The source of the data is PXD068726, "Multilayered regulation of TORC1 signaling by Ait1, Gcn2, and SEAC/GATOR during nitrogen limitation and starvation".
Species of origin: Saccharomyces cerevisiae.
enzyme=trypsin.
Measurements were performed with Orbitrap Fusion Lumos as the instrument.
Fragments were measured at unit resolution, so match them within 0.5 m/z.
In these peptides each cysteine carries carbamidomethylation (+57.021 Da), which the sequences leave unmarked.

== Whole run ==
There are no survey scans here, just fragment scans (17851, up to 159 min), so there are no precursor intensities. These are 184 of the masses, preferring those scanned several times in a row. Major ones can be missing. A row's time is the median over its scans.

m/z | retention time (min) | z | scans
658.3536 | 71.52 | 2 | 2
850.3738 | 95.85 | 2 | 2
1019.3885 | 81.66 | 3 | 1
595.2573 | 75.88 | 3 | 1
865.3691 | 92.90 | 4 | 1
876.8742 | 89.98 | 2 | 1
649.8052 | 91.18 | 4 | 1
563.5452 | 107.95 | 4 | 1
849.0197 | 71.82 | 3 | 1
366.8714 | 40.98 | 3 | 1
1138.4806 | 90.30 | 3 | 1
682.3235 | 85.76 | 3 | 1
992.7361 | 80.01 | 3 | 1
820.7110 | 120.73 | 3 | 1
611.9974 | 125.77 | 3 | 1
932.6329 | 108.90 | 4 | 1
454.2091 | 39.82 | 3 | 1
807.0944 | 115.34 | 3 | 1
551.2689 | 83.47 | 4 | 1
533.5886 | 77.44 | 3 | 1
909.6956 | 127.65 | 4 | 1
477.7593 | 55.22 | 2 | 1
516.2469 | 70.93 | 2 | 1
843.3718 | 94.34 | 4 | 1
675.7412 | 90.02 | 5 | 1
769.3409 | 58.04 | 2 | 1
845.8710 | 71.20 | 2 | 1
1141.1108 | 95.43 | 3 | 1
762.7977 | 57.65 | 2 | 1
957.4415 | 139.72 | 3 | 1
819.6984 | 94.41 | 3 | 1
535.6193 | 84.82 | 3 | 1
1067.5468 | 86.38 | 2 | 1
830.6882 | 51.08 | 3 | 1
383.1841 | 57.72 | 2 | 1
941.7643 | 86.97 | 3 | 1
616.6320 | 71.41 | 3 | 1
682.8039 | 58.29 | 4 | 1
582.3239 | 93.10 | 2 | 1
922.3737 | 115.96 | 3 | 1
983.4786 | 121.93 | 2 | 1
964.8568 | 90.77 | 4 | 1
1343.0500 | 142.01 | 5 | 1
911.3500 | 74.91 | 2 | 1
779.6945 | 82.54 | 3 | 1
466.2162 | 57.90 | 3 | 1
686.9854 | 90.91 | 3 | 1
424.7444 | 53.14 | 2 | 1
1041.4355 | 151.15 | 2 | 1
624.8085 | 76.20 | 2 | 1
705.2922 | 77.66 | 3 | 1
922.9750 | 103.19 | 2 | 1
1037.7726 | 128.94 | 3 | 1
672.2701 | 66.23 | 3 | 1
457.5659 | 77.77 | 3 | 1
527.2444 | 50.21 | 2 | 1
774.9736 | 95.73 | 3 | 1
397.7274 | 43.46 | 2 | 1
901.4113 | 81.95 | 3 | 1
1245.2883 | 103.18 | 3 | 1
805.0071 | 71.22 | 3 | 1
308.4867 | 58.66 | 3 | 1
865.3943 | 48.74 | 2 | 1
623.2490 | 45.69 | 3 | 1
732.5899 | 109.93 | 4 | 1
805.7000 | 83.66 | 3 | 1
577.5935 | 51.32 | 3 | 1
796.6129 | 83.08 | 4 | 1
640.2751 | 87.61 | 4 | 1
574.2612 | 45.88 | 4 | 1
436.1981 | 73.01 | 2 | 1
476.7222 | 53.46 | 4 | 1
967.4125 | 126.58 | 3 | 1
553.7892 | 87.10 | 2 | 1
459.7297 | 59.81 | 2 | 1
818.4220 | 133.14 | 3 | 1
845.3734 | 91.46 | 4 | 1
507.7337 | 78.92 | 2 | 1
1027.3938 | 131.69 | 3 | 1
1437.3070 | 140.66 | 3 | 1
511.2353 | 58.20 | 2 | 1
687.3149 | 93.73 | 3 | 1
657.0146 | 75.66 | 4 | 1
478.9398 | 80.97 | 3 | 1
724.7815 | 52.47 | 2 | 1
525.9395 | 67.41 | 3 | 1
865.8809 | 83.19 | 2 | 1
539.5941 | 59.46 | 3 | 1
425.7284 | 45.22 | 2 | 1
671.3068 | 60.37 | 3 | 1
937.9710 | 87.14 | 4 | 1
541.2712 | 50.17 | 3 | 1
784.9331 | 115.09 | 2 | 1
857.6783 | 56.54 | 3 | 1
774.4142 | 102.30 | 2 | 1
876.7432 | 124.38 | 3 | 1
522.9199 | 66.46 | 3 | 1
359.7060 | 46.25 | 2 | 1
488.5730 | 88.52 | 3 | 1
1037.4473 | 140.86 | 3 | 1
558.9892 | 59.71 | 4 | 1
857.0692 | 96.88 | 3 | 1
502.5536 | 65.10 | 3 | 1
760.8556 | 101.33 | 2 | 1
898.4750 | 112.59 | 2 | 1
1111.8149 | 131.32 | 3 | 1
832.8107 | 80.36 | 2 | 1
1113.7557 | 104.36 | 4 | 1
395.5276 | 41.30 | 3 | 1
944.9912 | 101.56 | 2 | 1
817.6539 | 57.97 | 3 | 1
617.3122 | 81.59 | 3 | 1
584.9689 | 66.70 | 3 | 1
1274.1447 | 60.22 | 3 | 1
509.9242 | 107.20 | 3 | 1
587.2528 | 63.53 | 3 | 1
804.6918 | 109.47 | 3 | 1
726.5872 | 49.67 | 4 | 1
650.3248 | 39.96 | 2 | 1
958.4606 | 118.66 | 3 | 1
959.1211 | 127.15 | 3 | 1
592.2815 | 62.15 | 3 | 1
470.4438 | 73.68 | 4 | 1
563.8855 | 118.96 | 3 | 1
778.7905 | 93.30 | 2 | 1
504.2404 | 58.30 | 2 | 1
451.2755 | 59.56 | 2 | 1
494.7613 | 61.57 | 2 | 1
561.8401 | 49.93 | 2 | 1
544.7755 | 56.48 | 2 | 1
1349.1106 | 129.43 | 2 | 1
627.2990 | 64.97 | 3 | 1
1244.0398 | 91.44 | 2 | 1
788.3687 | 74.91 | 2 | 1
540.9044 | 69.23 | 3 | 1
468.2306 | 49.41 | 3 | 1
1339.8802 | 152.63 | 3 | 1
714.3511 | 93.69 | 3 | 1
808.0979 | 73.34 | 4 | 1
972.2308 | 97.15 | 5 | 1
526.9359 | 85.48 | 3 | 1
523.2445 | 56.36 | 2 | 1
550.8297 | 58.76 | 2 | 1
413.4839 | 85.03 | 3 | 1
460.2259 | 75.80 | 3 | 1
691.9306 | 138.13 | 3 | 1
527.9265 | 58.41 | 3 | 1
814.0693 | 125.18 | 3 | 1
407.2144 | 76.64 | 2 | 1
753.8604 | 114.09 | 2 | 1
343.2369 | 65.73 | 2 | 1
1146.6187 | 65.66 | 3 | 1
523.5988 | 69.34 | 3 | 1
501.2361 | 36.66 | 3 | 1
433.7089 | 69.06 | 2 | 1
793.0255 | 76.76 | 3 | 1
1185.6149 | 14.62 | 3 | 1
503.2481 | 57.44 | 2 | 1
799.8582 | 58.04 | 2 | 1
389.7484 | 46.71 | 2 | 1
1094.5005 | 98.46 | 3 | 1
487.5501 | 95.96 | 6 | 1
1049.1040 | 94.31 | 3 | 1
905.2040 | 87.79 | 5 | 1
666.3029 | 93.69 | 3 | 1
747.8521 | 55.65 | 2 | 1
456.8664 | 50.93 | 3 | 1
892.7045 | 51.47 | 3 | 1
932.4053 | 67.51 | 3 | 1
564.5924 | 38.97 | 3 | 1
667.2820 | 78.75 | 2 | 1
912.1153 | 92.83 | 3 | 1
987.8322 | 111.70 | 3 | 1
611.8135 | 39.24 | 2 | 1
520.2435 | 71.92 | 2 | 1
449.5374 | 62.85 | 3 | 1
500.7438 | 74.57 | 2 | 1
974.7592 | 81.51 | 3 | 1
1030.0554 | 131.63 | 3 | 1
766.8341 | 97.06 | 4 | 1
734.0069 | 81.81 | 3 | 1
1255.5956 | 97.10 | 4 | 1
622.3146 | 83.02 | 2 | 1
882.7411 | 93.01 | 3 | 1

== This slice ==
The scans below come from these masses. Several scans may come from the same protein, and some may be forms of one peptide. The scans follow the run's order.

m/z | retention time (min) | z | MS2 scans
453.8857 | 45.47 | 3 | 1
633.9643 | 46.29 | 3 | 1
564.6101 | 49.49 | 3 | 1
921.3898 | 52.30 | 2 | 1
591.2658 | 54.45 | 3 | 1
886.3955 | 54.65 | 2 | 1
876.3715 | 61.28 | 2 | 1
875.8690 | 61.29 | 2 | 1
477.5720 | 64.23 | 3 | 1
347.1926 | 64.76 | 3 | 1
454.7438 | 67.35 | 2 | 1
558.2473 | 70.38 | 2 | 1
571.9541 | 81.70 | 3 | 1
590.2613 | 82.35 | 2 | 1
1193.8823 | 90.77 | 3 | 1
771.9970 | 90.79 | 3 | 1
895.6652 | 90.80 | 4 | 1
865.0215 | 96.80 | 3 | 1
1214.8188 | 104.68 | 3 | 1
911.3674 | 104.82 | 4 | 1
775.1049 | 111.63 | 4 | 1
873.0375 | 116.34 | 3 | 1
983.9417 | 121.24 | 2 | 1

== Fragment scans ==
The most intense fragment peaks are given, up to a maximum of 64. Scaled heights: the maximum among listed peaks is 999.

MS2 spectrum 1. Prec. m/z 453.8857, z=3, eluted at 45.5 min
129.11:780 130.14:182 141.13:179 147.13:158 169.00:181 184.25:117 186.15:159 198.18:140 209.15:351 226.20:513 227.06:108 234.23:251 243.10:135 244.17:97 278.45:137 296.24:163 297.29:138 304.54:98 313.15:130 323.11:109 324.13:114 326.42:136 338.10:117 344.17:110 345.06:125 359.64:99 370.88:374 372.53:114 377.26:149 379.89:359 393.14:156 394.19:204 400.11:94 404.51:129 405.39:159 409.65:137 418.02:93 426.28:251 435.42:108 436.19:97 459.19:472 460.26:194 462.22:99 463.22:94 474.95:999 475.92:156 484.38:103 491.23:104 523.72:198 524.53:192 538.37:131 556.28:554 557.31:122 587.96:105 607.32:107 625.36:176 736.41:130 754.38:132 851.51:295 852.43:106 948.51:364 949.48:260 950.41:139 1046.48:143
Peak annotations:
- 147.13: y1 +K
- 234.23: y2 +S
- 459.19: y4 +PQ
- 556.28: y5 +P
- 1046.48: y9
- 523.72: y9^2
- 587.96: y10^2 +K
- 186.15: b2 +AN
- 607.32: b11^2
- 129.11: y1-18
- 538.37: y5-18
- 625.36: y6-98
- 754.38: y7-98
- 948.51: y9-98
- 296.24: b3-18
- 474.95: y9-98^2 or y8^2
- 460.26: y4 isotope
- 557.31: y5 isotope
Leading candidate: ANKPPES(+79.97)PPQSK (secure, 99%)

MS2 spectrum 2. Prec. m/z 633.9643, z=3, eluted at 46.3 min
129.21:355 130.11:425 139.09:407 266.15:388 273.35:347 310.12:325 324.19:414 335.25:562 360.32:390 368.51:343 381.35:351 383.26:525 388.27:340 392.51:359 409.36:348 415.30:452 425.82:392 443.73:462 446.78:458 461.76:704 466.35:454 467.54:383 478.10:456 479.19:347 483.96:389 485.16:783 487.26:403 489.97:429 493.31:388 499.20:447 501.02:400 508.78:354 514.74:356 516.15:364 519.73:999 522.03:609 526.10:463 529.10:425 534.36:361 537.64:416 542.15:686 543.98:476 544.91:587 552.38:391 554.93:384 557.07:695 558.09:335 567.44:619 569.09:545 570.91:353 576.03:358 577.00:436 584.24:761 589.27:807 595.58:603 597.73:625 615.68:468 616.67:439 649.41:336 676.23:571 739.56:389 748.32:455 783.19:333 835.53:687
Peak annotations:
- 748.32: y7
- 835.53: y8 +S
- 461.76: y9^2 +S
- 266.15: b2 +KH
- 577.00: b10^2
- 489.97: b8^2 or y14^3
Leading candidate: KHS(+79.97)PPSS(+79.97)PSSTTTLGKK (uncertain, 60%) or KHS(+79.97)PPSSPS(+79.97)STTTLGKK (outside chance, 15%) or KHS(+79.97)PPS(+79.97)SPSSTTTLGKK (outside chance, 10%) or KHS(+79.97)PPSSPSS(+79.97)TTTLGKK (outside chance, 5%)
The fragments leave the site open.

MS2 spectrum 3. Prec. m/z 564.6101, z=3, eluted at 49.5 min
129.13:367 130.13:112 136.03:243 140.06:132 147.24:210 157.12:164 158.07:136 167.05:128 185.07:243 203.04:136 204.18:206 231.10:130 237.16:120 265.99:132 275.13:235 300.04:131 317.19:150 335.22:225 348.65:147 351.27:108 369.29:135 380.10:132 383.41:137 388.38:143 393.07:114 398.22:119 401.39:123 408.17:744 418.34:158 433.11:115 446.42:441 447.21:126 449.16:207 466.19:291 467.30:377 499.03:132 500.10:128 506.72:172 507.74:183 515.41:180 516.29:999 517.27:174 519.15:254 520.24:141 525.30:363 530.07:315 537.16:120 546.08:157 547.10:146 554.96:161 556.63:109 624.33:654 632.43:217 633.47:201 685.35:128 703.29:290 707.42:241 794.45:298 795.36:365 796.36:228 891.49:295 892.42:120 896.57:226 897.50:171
Peak annotations:
- 147.24: y1 +K
- 204.18: y2 +G
- 317.19: y3 +L
- 418.34: y4 +T
- 707.42: y7 +STT
- 794.45: y8 +S
- 398.22: y8^2
- 891.49: y9 +P
- 446.42: y9^2
- 433.11: b3 +KHS(+79.97)
- 129.13: y1-18
- 335.22: b3-98
- 703.29: b7-98
- 892.42: y9 isotope
Leading candidate: KHS(+79.97)PPSSPSSTTTLGK (probable, 90%) or KHSPPSS(+79.97)PSSTTTLGK (outside chance, 5%)
The fragments leave the site open.

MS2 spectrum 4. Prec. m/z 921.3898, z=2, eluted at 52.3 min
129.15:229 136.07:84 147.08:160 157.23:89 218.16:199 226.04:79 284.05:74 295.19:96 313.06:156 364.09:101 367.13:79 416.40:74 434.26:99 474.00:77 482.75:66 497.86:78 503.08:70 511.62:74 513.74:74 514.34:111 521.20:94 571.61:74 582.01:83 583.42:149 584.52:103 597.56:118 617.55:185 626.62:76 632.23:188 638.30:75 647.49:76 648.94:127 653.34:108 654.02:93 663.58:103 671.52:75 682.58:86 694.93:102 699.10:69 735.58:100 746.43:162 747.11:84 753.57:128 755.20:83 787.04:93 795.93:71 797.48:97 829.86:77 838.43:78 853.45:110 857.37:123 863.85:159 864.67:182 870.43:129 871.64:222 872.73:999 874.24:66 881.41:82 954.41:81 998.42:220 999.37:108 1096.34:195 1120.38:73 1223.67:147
Peak annotations:
- 147.08: y1 +K
- 218.16: y2 +A
- 434.26: y4 +SE
- 521.20: y5 +S
- 746.43: y7 +PQ
- 874.24: y8 +Q
- 514.34: b4
- 853.45: b7 +S(+79.97)GD
- 1096.34: b9 +DQ
- 416.40: y4-18
- 632.23: y6-17
- 857.37: y8-17
- 583.42: b5-98
- 755.20: b7-98
- 870.43: b8-98
- 998.42: b9-98
- 1223.67: b11-98
- 653.34: a5
- 129.15: a1 or y1-18
- 872.73: p-98^2
- 999.37: b9-98 isotope
Leading candidate: RELDS(+79.97)GDDQPQSSEAK (secure, 99%)

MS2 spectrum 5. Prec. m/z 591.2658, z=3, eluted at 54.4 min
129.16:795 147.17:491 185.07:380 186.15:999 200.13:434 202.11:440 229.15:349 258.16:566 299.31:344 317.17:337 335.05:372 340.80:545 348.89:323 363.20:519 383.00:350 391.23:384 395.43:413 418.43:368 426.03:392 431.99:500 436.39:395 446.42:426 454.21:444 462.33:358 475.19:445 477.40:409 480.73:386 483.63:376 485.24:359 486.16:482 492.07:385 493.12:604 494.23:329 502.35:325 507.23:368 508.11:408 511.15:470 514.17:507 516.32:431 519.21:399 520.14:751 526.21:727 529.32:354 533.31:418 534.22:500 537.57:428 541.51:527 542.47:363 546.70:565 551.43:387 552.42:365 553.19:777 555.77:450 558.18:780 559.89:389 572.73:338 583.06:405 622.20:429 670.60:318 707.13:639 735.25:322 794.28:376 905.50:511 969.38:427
Compared with scan 3, the neutral mass is about 79.97 Da heavier. Shared peaks include that scan's y1, y3, y4, y8 and y9^2.
Peak annotations:
- 147.17: y1 +K
- 317.17: y3 +LG
- 418.43: y4 +T
- 519.21: y5 +T
- 794.28: y8 +SST
- 446.42: y9^2 +P
- 670.60: y13^2
- 533.31: b9^2
Leading candidate: KHS(+79.97)PPSS(+79.97)PSSTTTLGK (uncertain, 60%) or KHS(+79.97)PPS(+79.97)SPSSTTTLGK (outside chance, 30%)
The fragments leave the site open.

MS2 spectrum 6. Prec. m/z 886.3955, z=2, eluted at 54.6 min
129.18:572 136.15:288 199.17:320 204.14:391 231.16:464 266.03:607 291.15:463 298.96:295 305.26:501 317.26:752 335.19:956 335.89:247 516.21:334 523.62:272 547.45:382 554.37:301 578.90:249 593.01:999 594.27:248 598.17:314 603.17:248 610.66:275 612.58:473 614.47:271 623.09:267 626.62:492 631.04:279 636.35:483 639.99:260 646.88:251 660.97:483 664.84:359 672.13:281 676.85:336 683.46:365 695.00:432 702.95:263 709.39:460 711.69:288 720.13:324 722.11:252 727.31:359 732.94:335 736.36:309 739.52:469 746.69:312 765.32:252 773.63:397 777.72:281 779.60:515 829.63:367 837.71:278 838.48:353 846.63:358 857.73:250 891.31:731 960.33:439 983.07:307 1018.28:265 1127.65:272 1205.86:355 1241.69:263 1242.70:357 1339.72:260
Peak annotations:
- 204.14: y2 +GK
- 317.26: y3 +L
- 891.31: y9
- 1242.70: y12 +PSS(+79.97)
- 1339.72: y13 +P
- 266.03: b2 +KH
- 603.17: y6-17
- 1241.69: y13-98
- 335.19: b3-98
- 960.33: y10-98 or b8-18
- 837.71: p-98^2
Leading candidate: KHS(+79.97)PPSS(+79.97)PSSTTTLGK (uncertain, 45%) or KHS(+79.97)PPSSPSSTTT(+79.97)LGK (outside chance, 10%) or KHS(+79.97)PPS(+79.97)SPSSTTTLGK (outside chance, 10%)
The fragments leave the site open.

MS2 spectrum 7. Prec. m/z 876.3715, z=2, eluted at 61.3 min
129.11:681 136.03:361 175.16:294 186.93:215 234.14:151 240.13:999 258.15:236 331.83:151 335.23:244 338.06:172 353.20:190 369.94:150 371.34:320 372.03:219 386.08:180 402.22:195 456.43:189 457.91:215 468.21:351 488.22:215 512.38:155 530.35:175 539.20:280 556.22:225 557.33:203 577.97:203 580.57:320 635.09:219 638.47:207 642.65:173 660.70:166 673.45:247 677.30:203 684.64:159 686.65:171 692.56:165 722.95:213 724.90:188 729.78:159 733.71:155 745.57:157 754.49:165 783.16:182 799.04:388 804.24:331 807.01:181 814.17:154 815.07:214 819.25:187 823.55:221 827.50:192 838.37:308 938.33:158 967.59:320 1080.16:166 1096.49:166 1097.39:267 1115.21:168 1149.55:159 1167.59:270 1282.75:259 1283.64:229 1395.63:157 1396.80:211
Peak annotations:
- 175.16: y1 +R
- 338.06: y2 +Y
- 512.38: y4 +SS
- 258.15: b2 +EK
- 371.34: b3 +L
- 838.37: y7-98
- 967.59: y8-98
- 1096.49: y9-98
- 1167.59: y10-98
- 1282.75: y11-98
- 240.13: b2-18
- 353.20: b3-18
- 468.21: b4-18
- 539.20: b5-18
- 1395.63: y12-98 or b12-18
- 136.03: imm Y
- 1283.64: y11-98 isotope
Leading candidate: EKLDAEEEQS(+79.97)SSYR as its M+1 isotope (uncertain, 55%) or EKLDAEEEQSSS(+79.97)YR as its M+1 isotope (outside chance, 30%) or EKLDAEEEQSS(+79.97)SYR as its M+1 isotope (outside chance, 15%)
The fragments leave the site open.

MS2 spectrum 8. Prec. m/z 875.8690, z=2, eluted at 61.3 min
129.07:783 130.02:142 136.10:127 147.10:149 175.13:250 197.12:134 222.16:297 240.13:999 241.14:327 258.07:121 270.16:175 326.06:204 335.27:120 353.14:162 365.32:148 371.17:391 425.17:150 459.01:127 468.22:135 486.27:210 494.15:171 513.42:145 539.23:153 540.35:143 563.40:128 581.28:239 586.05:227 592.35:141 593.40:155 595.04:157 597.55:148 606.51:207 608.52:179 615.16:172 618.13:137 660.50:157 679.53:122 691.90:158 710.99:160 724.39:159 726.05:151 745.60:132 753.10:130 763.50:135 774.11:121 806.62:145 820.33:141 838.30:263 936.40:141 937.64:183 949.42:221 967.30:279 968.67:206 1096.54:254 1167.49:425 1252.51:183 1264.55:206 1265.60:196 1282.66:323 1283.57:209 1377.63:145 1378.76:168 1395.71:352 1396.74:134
Peak annotations:
- 175.13: y1 +R
- 425.17: y3 +SY
- 592.35: y4 +S(+79.97)
- 936.40: y7 +EQS
- 258.07: b2 +EK
- 371.17: b3 +L
- 486.27: b4 +D
- 494.15: y4-98
- 581.28: y5-98
- 838.30: y7-98
- 967.30: y8-98
- 1096.54: y9-98
- 1167.49: y10-98
- 1282.66: y11-98
- 1395.71: y12-98
- 240.13: b2-18
- 353.14: b3-18
- 468.22: b4-18
- 539.23: b5-18
- 136.10: imm Y
- 1283.57: y11-98 isotope
- 1396.74: y12-98 isotope
Leading candidate: EKLDAEEEQSS(+79.97)SYR (favoured, 75%) or EKLDAEEEQS(+79.97)SSYR (outside chance, 15%) or EKLDAEEEQSSS(+79.97)YR (outside chance, 10%)
The fragments leave the site open.

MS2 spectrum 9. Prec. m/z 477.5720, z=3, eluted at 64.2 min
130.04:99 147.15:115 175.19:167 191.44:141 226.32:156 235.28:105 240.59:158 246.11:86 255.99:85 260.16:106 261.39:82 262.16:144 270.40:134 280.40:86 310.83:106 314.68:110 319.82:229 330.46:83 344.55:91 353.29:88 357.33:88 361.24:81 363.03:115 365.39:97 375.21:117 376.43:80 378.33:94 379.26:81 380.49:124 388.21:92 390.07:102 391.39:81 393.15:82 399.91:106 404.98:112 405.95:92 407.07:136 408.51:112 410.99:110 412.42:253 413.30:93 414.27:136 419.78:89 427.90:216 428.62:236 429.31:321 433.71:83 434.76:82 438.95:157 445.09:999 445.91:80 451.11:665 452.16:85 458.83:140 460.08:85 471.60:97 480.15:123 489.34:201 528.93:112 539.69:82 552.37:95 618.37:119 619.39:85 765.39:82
Peak annotations:
- 175.19: y1 +R
- 262.16: y2 +S
- 375.21: y3 +I
- 489.34: y4 +N
- 618.37: y5 +E
- 765.39: y6 +F
- 480.15: b3 +RRS(+79.97)
- 240.59: b3^2
- 528.93: b8^2
- 235.28: b4-98^2
- 445.09: p-98^3
Leading candidate: RRS(+79.97)SVFENISR (favoured, 65%) or RRSS(+79.97)VFENISR (outside chance, 35%)
The fragments leave the site open.

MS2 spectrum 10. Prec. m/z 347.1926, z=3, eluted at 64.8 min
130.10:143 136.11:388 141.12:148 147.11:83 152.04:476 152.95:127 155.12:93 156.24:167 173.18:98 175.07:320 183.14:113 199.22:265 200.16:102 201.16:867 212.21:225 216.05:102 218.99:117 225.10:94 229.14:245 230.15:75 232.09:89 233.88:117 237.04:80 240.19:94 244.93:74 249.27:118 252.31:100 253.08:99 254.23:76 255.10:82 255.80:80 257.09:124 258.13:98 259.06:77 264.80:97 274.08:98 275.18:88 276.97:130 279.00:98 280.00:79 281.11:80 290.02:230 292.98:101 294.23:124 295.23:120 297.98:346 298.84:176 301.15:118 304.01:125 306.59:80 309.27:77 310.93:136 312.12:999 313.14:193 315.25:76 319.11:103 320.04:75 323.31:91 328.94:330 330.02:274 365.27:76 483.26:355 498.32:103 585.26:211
Peak annotations: none
Leading candidate: none found

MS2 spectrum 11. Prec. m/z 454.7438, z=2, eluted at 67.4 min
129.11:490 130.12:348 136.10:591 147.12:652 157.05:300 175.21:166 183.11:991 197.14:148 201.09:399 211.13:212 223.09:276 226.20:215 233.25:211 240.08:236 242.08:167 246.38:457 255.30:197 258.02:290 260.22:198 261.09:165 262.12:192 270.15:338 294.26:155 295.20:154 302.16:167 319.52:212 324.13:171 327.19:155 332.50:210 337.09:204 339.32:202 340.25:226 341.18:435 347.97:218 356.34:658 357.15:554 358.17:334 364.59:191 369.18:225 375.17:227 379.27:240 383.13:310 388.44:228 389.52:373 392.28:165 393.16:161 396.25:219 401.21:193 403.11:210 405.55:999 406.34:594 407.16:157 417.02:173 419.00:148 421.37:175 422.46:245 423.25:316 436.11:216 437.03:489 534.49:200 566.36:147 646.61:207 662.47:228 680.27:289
Peak annotations:
- 147.12: y1 +K
- 260.22: y2 +L
- 423.25: y3 +Y
- 680.27: y5 +EQ
- 129.11: y1-18
- 211.13: b2-18
- 340.25: b3-18
- 201.09: a2
- 136.10: imm Y
Leading candidate: EVEQYLK (favoured, 65%)

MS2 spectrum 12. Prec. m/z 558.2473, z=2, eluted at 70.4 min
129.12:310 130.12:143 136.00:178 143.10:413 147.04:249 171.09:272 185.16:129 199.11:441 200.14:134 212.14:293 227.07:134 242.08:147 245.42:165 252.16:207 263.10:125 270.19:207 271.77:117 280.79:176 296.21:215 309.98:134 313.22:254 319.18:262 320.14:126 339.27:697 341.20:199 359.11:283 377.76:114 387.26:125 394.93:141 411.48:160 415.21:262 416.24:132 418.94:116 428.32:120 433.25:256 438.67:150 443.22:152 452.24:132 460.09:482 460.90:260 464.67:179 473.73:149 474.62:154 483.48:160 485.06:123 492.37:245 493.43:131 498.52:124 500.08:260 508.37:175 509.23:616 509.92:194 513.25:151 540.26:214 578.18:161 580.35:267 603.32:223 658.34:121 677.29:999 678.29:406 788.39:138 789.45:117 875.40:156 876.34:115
Peak annotations:
- 147.04: y1 +K
- 319.18: y3 +TA
- 433.25: y4 +N
- 580.35: y5 +F
- 677.29: y6 +P
- 339.27: y6^2
- 143.10: b2 +AA
- 309.98: b3 +S(+79.97)
- 129.12: y1-18
- 415.21: y4-18
- 788.39: y7-18
- 875.40: y8-98
- 212.14: b3-98
- 341.20: b4-98
- 509.23: p-98^2
- 678.29: y6 isotope
Leading candidate: AAS(+79.97)EPFNTAK (secure, 99%)

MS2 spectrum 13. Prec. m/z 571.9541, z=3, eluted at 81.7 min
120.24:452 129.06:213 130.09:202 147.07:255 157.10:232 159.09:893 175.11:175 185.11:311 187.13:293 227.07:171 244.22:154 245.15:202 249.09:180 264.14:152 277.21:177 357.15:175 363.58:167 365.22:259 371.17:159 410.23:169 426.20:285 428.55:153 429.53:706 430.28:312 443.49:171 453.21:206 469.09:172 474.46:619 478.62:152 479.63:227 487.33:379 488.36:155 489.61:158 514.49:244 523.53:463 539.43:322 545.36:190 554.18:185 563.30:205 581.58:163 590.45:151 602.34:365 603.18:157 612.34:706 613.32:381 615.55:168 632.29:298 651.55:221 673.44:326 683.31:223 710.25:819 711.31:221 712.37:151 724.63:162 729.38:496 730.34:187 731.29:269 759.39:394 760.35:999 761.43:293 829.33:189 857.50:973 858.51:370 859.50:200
Peak annotations:
- 147.07: y1 +K
- 487.33: y4 +ALR
- 602.34: y5 +D
- 673.44: y6 +A
- 760.35: y7 +S
- 857.50: y8 +P
- 710.25: b6
- 523.53: b14^3
- 227.07: b2-17
- 157.10: b3-98^2
- 426.20: b4-98
- 612.34: b6-98
- 759.39: b7-98
- 129.06: a1 or y1-18
- 244.22: b2 or y4^2
- 429.53: y8^2 or b7^2
- 539.43: p-98^3
- 120.24: imm F
- 488.36: y4 isotope
- 603.18: y5 isotope
- 711.31: b6 isotope
- 761.43: y7 isotope
- 858.51: y8 isotope
Leading candidate: RSS(+79.97)IGEFPSADALRK (favoured, 70%) or RS(+79.97)SIGEFPSADALRK (outside chance, 30%)
The fragments leave the site open.

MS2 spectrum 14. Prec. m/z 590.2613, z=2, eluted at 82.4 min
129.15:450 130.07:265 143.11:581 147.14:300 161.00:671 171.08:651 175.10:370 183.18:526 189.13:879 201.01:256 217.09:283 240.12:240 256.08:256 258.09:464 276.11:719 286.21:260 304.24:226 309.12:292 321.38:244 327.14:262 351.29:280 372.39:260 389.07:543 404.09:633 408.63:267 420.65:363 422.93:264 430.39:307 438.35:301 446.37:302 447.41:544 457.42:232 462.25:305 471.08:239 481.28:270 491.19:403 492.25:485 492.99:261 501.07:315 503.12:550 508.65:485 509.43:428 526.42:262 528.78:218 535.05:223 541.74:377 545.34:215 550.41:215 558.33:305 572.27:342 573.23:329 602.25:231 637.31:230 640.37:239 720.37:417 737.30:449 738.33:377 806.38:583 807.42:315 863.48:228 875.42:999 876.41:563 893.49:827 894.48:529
Peak annotations:
- 175.10: y1 +R
- 389.07: y3 +LT
- 503.12: y4 +N
- 737.30: y6 +FS
- 189.13: b2 +ST
- 893.49: y8-98
- 171.08: b2-18
- 161.00: a2
- 276.11: y2 or b3
- 806.38: y7-98 or b8-98
- 541.74: p-98^2
- 894.48: y8-98 isotope
Leading candidate: STSS(+79.97)FSNLTR (favoured, 65%) or STS(+79.97)SFSNLTR (outside chance, 30%)
The fragments leave the site open.

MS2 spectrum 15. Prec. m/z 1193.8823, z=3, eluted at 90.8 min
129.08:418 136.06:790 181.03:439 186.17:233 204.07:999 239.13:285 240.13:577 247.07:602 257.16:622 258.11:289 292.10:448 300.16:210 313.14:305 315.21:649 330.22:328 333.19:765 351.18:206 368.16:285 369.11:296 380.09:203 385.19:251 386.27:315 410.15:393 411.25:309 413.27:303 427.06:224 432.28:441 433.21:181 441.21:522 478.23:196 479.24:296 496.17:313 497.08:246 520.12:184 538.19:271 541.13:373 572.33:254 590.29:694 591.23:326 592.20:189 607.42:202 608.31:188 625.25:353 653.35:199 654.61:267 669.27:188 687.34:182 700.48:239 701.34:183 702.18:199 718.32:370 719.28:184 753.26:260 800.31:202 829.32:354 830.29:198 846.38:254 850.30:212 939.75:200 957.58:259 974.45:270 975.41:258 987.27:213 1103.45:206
Peak annotations:
- 204.07: y2 +GK
- 333.19: y3 +E
- 432.28: y4 +V
- 590.29: y6 +GT
- 718.32: y7 +Q
- 846.38: y8 +Q
- 974.45: y9 +Q
- 1103.45: y10 +E
- 247.07: b2 +MD
- 410.15: b3 +Y
- 538.19: b4 +Q
- 850.30: b7 +PSQ
- 129.08: y1-18
- 186.17: y2-18
- 572.33: y6-18
- 520.12: b4-18
- 136.06: imm Y
- 433.21: y4 isotope
- 591.23: y6 isotope
- 719.28: y7 isotope
Leading candidate: MDYQPSQQPDSLQNQGFQQQQEQQQGTVEGK (probable, 90%)

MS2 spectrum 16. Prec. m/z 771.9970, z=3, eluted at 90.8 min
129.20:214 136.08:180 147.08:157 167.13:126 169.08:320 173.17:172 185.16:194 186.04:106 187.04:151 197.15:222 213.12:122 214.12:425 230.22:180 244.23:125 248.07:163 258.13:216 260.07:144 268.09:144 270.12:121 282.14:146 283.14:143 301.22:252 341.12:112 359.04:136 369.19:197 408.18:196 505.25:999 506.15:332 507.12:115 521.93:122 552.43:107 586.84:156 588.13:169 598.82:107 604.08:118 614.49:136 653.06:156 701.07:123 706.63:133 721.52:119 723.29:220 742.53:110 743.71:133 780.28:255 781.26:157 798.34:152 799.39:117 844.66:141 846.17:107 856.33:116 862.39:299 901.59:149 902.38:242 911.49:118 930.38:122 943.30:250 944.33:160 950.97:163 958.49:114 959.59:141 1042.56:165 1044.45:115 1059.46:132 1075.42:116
Peak annotations:
- 147.08: y1 +K
- 248.07: y2 +T
- 408.18: y3 +C
- 505.25: y4 +P
- 723.29: y6 +SM
- 780.28: y7 +G
- 943.30: y8 +Y
- 950.97: y16^2
- 214.12: b2 +VN
- 301.22: b3 +S
- 958.49: y17-98^2
- 856.33: b16-98^2
- 1075.42: b19-18^2
- 136.08: imm Y
- 506.15: y4 isotope
- 781.26: y7 isotope
- 944.33: y8 isotope
Leading candidate: VNSIDSDSRS(+79.97)VMYGSMPCTK (uncertain, 50%) or VNSIDSDS(+79.97)RSVMYGSMPCTK (outside chance, 35%) or VNSIDS(+79.97)DSRSVMYGSMPCTK (outside chance, 15%)
The fragments leave the site open.

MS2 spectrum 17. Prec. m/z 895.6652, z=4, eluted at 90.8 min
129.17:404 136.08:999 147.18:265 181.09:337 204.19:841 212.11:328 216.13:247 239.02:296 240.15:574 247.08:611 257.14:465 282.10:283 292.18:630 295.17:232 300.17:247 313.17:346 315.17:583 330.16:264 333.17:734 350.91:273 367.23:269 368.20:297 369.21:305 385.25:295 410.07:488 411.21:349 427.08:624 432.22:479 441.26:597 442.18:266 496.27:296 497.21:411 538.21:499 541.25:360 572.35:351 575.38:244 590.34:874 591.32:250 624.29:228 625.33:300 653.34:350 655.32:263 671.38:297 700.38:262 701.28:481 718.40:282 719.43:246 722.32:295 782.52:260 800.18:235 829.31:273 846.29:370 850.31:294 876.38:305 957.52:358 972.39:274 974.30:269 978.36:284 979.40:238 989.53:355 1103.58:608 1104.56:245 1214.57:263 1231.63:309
Same neutral mass as scan 15, in a different charge state and at about the same time. Shared peaks include scan 15's b7, y2, y3, y4, y6, y7, y8 and y10.
Peak annotations:
- 147.18: y1 +K
- 204.19: y2 +G
- 333.17: y3 +E
- 432.22: y4 +V
- 590.34: y6 +GT
- 718.40: y7 +Q
- 846.29: y8 +Q
- 1103.58: y10 +EQ
- 1231.63: y11 +Q
- 247.08: b2 +MD
- 410.07: b3 +Y
- 538.21: b4 +Q
- 722.32: b6 +PS
- 850.31: b7 +Q
- 978.36: b8 +Q
- 129.17: y1-18
- 700.38: y7-18
- 829.31: y8-17
- 1214.57: y11-17
- 136.08: imm Y
- 591.32: y6 isotope
- 1104.56: y10 isotope
Leading candidate: MDYQPSQQPDSLQNQGFQQQQEQQQGTVEGK (secure, 99%)

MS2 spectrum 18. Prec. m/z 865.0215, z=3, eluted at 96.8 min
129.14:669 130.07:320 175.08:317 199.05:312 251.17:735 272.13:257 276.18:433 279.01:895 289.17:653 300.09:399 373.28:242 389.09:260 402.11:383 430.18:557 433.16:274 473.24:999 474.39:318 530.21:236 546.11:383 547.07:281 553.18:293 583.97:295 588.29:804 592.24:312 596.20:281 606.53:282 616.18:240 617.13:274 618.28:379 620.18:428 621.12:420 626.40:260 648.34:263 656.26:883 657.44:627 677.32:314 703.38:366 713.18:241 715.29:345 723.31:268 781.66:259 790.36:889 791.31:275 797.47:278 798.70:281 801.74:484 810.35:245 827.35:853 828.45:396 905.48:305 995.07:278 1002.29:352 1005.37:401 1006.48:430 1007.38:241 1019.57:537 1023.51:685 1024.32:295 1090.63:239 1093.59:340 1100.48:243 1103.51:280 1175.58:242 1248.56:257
Peak annotations:
- 175.08: y1 +R
- 289.17: y2 +N
- 473.24: y4 +AI
- 588.29: y5 +D
- 703.38: y6 +D
- 790.36: y7 +S
- 905.48: y8 +D
- 1248.56: y11 +NDN
- 276.18: b2 +FK
- 272.13: y2-17
- 1005.37: b9-98
- 402.11: y3 or b7-98^2
- 1019.57: y18^2 or y9
- 474.39: y4 isotope
- 791.31: y7 isotope
Leading candidate: FKLS(+79.97)DDDSDIENDNDSDDAINR (probable, 90%) or FKLSDDDS(+79.97)DIENDNDSDDAINR (outside chance, 10%)
The fragments leave the site open.

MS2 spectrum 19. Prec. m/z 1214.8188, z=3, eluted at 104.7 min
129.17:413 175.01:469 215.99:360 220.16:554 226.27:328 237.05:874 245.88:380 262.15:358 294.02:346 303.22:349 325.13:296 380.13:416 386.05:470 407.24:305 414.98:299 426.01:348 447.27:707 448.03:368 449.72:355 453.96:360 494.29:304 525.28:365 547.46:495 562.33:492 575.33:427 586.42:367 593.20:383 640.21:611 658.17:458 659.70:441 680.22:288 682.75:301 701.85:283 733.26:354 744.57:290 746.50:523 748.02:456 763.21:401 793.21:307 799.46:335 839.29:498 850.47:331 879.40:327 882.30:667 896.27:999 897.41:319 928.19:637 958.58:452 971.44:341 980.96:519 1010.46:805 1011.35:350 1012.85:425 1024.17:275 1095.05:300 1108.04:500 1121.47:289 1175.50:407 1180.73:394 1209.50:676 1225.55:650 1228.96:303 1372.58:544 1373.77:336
Peak annotations:
- 175.01: y1 +R
- 262.15: y2 +S
- 447.27: y4 +NA
- 562.33: y5 +D
- 839.29: y7 +YN
- 896.27: y8 +G
- 1010.46: y9 +N
- 1225.55: y11 +SQ
- 1372.58: y12 +F
- 237.05: b2 +VH
- 294.02: b3 +G
- 407.24: b4 +I
- 494.29: b5 +S
- 593.20: b6 +V
- 680.22: b7 +S
- 1209.50: b22^2
- 1121.47: y10-17
- 897.41: y8 isotope
- 1011.35: y9 isotope
- 1373.77: y12 isotope
Leading candidate: VHGISVSADFDS(+79.97)DNEDNEDGSFSQNGYNDNASR (uncertain, 50%) or VHGISVS(+79.97)ADFDSDNEDNEDGSFSQNGYNDNASR (outside chance, 25%) or VHGISVSADFDSDNEDNEDGS(+79.97)FSQNGYNDNASR (outside chance, 20%)
The fragments leave the site open.

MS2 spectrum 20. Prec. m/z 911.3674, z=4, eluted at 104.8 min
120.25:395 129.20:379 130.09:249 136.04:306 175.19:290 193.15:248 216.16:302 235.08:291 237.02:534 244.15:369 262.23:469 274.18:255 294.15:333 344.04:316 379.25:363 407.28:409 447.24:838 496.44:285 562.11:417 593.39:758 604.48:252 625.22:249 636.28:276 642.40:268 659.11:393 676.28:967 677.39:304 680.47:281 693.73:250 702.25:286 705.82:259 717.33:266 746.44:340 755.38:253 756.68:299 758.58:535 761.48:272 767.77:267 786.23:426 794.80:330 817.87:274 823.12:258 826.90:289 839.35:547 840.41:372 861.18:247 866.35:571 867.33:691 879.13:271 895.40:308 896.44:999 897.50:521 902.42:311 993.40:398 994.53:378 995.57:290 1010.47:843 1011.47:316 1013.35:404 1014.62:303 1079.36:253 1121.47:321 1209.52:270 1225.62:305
Peak annotations:
- 175.19: y1 +R
- 262.23: y2 +S
- 447.24: y4 +NA
- 562.11: y5 +D
- 676.28: y6 +N
- 839.35: y7 +Y
- 896.44: y8 +G
- 1010.47: y9 +N
- 1225.62: y11 +SQ
- 237.02: b2 +VH
- 294.15: b3 +G
- 407.28: b4 +I
- 593.39: b6 +SV
- 680.47: b7 +S
- 866.35: b9 +AD
- 1013.35: b10 +F
- 705.82: b13^2 +DS(+79.97)D
- 1209.52: b22^2
- 120.25: imm F
- 136.04: imm Y
- 677.39: y6 isotope
- 840.41: y7 isotope
- 897.50: y8 isotope
- 1011.47: y9 isotope
Leading candidate: VHGISVSADFDS(+79.97)DNEDNEDGSFSQNGYNDNASR (favoured, 65%) or VHGISVSADFDSDNEDNEDGS(+79.97)FSQNGYNDNASR (outside chance, 25%) or VHGISVSADFDSDNEDNEDGSFS(+79.97)QNGYNDNASR (outside chance, 10%)
The fragments leave the site open.

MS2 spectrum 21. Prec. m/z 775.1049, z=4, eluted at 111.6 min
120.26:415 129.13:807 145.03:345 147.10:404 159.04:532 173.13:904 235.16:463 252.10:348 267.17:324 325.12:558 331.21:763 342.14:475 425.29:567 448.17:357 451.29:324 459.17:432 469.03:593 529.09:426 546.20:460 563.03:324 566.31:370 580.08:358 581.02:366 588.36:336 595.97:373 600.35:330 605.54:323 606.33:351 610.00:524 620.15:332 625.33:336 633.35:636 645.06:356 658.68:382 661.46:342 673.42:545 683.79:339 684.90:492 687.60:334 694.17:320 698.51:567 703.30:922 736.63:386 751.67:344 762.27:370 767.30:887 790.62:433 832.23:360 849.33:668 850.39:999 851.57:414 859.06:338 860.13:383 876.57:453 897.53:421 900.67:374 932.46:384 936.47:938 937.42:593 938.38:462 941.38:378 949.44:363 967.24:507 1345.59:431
Peak annotations:
- 147.10: y1 +K
- 331.21: y3 +PS
- 459.17: y4 +K
- 546.20: y5 +S
- 633.35: y6 +S
- 849.33: y8 +SE
- 936.47: y9 +S
- 1345.59: y12 +DFF
- 967.24: y17^2
- 173.13: b2 +AT
- 129.13: y1-18
- 625.33: b7-98
- 145.03: a2
- 762.27: y7 or b8-18
- 937.42: y9 isotope
Leading candidate: ATST(+79.97)PGQGKQEPEDFVDFFSSESSKPSK (favoured, 65%) or ATS(+79.97)TPGQGKQEPEDFVDFFSSESSKPSK (outside chance, 20%)
The fragments leave the site open.

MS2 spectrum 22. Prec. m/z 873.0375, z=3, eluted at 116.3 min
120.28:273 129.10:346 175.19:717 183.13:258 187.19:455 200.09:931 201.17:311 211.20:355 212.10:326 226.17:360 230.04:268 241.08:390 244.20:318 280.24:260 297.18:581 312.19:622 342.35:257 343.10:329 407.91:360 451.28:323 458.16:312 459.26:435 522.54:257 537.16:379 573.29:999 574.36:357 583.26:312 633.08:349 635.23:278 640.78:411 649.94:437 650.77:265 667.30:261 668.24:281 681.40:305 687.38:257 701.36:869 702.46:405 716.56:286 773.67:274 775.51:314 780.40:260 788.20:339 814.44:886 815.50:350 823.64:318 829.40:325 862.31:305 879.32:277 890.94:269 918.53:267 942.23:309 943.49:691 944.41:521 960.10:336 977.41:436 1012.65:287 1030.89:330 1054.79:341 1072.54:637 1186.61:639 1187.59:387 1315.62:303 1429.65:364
Peak annotations:
- 175.19: y1 +R
- 312.19: y2 +H
- 459.26: y3 +F
- 230.04: y3^2
- 573.29: y4 +N
- 701.36: y5 +Q
- 814.44: y6 +L
- 407.91: y6^2
- 943.49: y7 +E
- 1072.54: y8 +E
- 1186.61: y9 +N
- 1315.62: y10 +E
- 1429.65: y11 +N
- 829.40: y13^2 +DI
- 1054.79: y17^2
- 716.56: b12^2
- 773.67: b13^2 +N
- 297.18: b3-98
- 635.23: b6-98
- 862.31: b8-98
- 977.41: b9-98
- 667.30: b12-98^2
- 200.09: a2
- 120.28: imm F
- 574.36: y4 isotope
- 702.46: y5 isotope
- 815.50: y6 isotope
- 944.41: y7 isotope
- 1187.59: y9 isotope
Leading candidate: NLS(+79.97)NGS(+79.97)LNDINENEELQNFHR (secure, 99%)

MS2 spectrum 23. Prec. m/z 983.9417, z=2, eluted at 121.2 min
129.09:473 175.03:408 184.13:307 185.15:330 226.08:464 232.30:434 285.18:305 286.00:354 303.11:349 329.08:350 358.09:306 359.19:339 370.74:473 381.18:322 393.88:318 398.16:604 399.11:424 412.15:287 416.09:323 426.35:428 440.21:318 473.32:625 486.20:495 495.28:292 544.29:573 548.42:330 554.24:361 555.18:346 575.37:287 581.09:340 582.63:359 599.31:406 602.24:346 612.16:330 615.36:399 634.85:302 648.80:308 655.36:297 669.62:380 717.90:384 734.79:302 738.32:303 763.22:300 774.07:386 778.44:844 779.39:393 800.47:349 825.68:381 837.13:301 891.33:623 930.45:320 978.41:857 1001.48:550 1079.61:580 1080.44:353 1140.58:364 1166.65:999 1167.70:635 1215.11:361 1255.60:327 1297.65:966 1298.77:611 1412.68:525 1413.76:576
Peak annotations:
- 303.11: y3 +AGR
- 473.32: y5 +GL
- 544.29: y6 +A
- 615.36: y7 +A
- 778.44: y8 +Y
- 1079.61: y11 +TSL
- 1166.65: y12 +S
- 1297.65: y13 +M
- 1412.68: y14 +D
- 285.18: y3-18
- 358.09: b4-98
- 175.03: b2 or y1
- 978.41: b10-98 or y10
- 779.39: y8 isotope
- 1080.44: y11 isotope
- 1167.70: y12 isotope
- 1298.77: y13 isotope
- 1413.76: y14 isotope
Leading candidate: SSS(+79.97)NVDMSTSLYAAGLAGR (uncertain, 45%) or SS(+79.97)SNVDMSTSLYAAGLAGR (outside chance, 35%) or S(+79.97)SSNVDMSTSLYAAGLAGR (outside chance, 15%)
The fragments leave the site open.

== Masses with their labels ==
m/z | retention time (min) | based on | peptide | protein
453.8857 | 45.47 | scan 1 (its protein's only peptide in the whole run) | ANKPPES(+79.97)PPQSK | HEH2 (rests on one peptide)
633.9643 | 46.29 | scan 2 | KHS(+79.97)PPSS(+79.97)PSSTTTLGKK (site uncertain) | EDC1
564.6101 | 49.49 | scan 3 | KHS(+79.97)PPSSPSSTTTLGK (site uncertain) | EDC1
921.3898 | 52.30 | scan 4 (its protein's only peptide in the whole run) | RELDS(+79.97)GDDQPQSSEAK | BRR2 (rests on one peptide)
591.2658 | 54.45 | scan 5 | KHS(+79.97)PPSS(+79.97)PSSTTTLGK (site uncertain) | EDC1
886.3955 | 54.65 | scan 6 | KHS(+79.97)PPSS(+79.97)PSSTTTLGK (only a guess) | EDC1, if the peptide is right
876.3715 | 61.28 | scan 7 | EKLDAEEEQS(+79.97)SSYR as its M+1 isotope (site uncertain) | SYG1
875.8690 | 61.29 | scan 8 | EKLDAEEEQSS(+79.97)SYR (site uncertain) | SYG1
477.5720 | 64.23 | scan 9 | RRS(+79.97)SVFENISR (site uncertain) | SYG1
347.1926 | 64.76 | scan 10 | unlabelled | -
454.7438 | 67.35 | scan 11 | EVEQYLK (uncertain) | ARG5,6, if the peptide is right
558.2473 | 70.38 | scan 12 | AAS(+79.97)EPFNTAK | KIN82
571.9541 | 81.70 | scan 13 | RSS(+79.97)IGEFPSADALRK (site uncertain) | ARG5,6
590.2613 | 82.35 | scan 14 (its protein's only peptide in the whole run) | STSS(+79.97)FSNLTR (site uncertain) | KIP2 (rests on one peptide)
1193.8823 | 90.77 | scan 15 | MDYQPSQQPDSLQNQGFQQQQEQQQGTVEGK | GAL83
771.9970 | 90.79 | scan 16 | VNSIDSDSRS(+79.97)VMYGSMPCTK (site uncertain) | SYG1
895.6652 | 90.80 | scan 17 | MDYQPSQQPDSLQNQGFQQQQEQQQGTVEGK | GAL83
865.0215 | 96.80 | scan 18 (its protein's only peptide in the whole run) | FKLS(+79.97)DDDSDIENDNDSDDAINR (site uncertain) | PIG2 (rests on one peptide)
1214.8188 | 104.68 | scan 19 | VHGISVSADFDS(+79.97)DNEDNEDGSFSQNGYNDNASR (site uncertain) | ENT3
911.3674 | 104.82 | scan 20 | VHGISVSADFDS(+79.97)DNEDNEDGSFSQNGYNDNASR (site uncertain) | ENT3
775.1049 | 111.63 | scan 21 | ATST(+79.97)PGQGKQEPEDFVDFFSSESSKPSK (site uncertain) | ENT3
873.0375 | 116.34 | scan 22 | NLS(+79.97)NGS(+79.97)LNDINENEELQNFHR | KIN82
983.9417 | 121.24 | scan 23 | SSS(+79.97)NVDMSTSLYAAGLAGR (site uncertain) | SYG1

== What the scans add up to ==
- Scans 2, 3 and 5: 2 peptides of Enhancer of mRNA-decapping protein 1 (EDC1, P53080). These scans cover residues 80-96 of its 175 residues. Scan 6 may belong here too.
- Scans 7, 8, 9, 16 and 23: 4 peptides of Protein SYG1 (SYG1, P40528). These scans cover residues 34-47, 147-165, 170-189 and 857-867 of its 902 residues.
- Scans 12 and 22: 2 peptides of Serine/threonine-protein kinase KIN82 (KIN82, P25341). These scans cover residues 201-221 and 267-276 of its 720 residues.
- Scans 19, 20 and 21: 2 peptides of Epsin-3 (ENT3, P47160). These scans cover residues 192-252 of its 408 residues.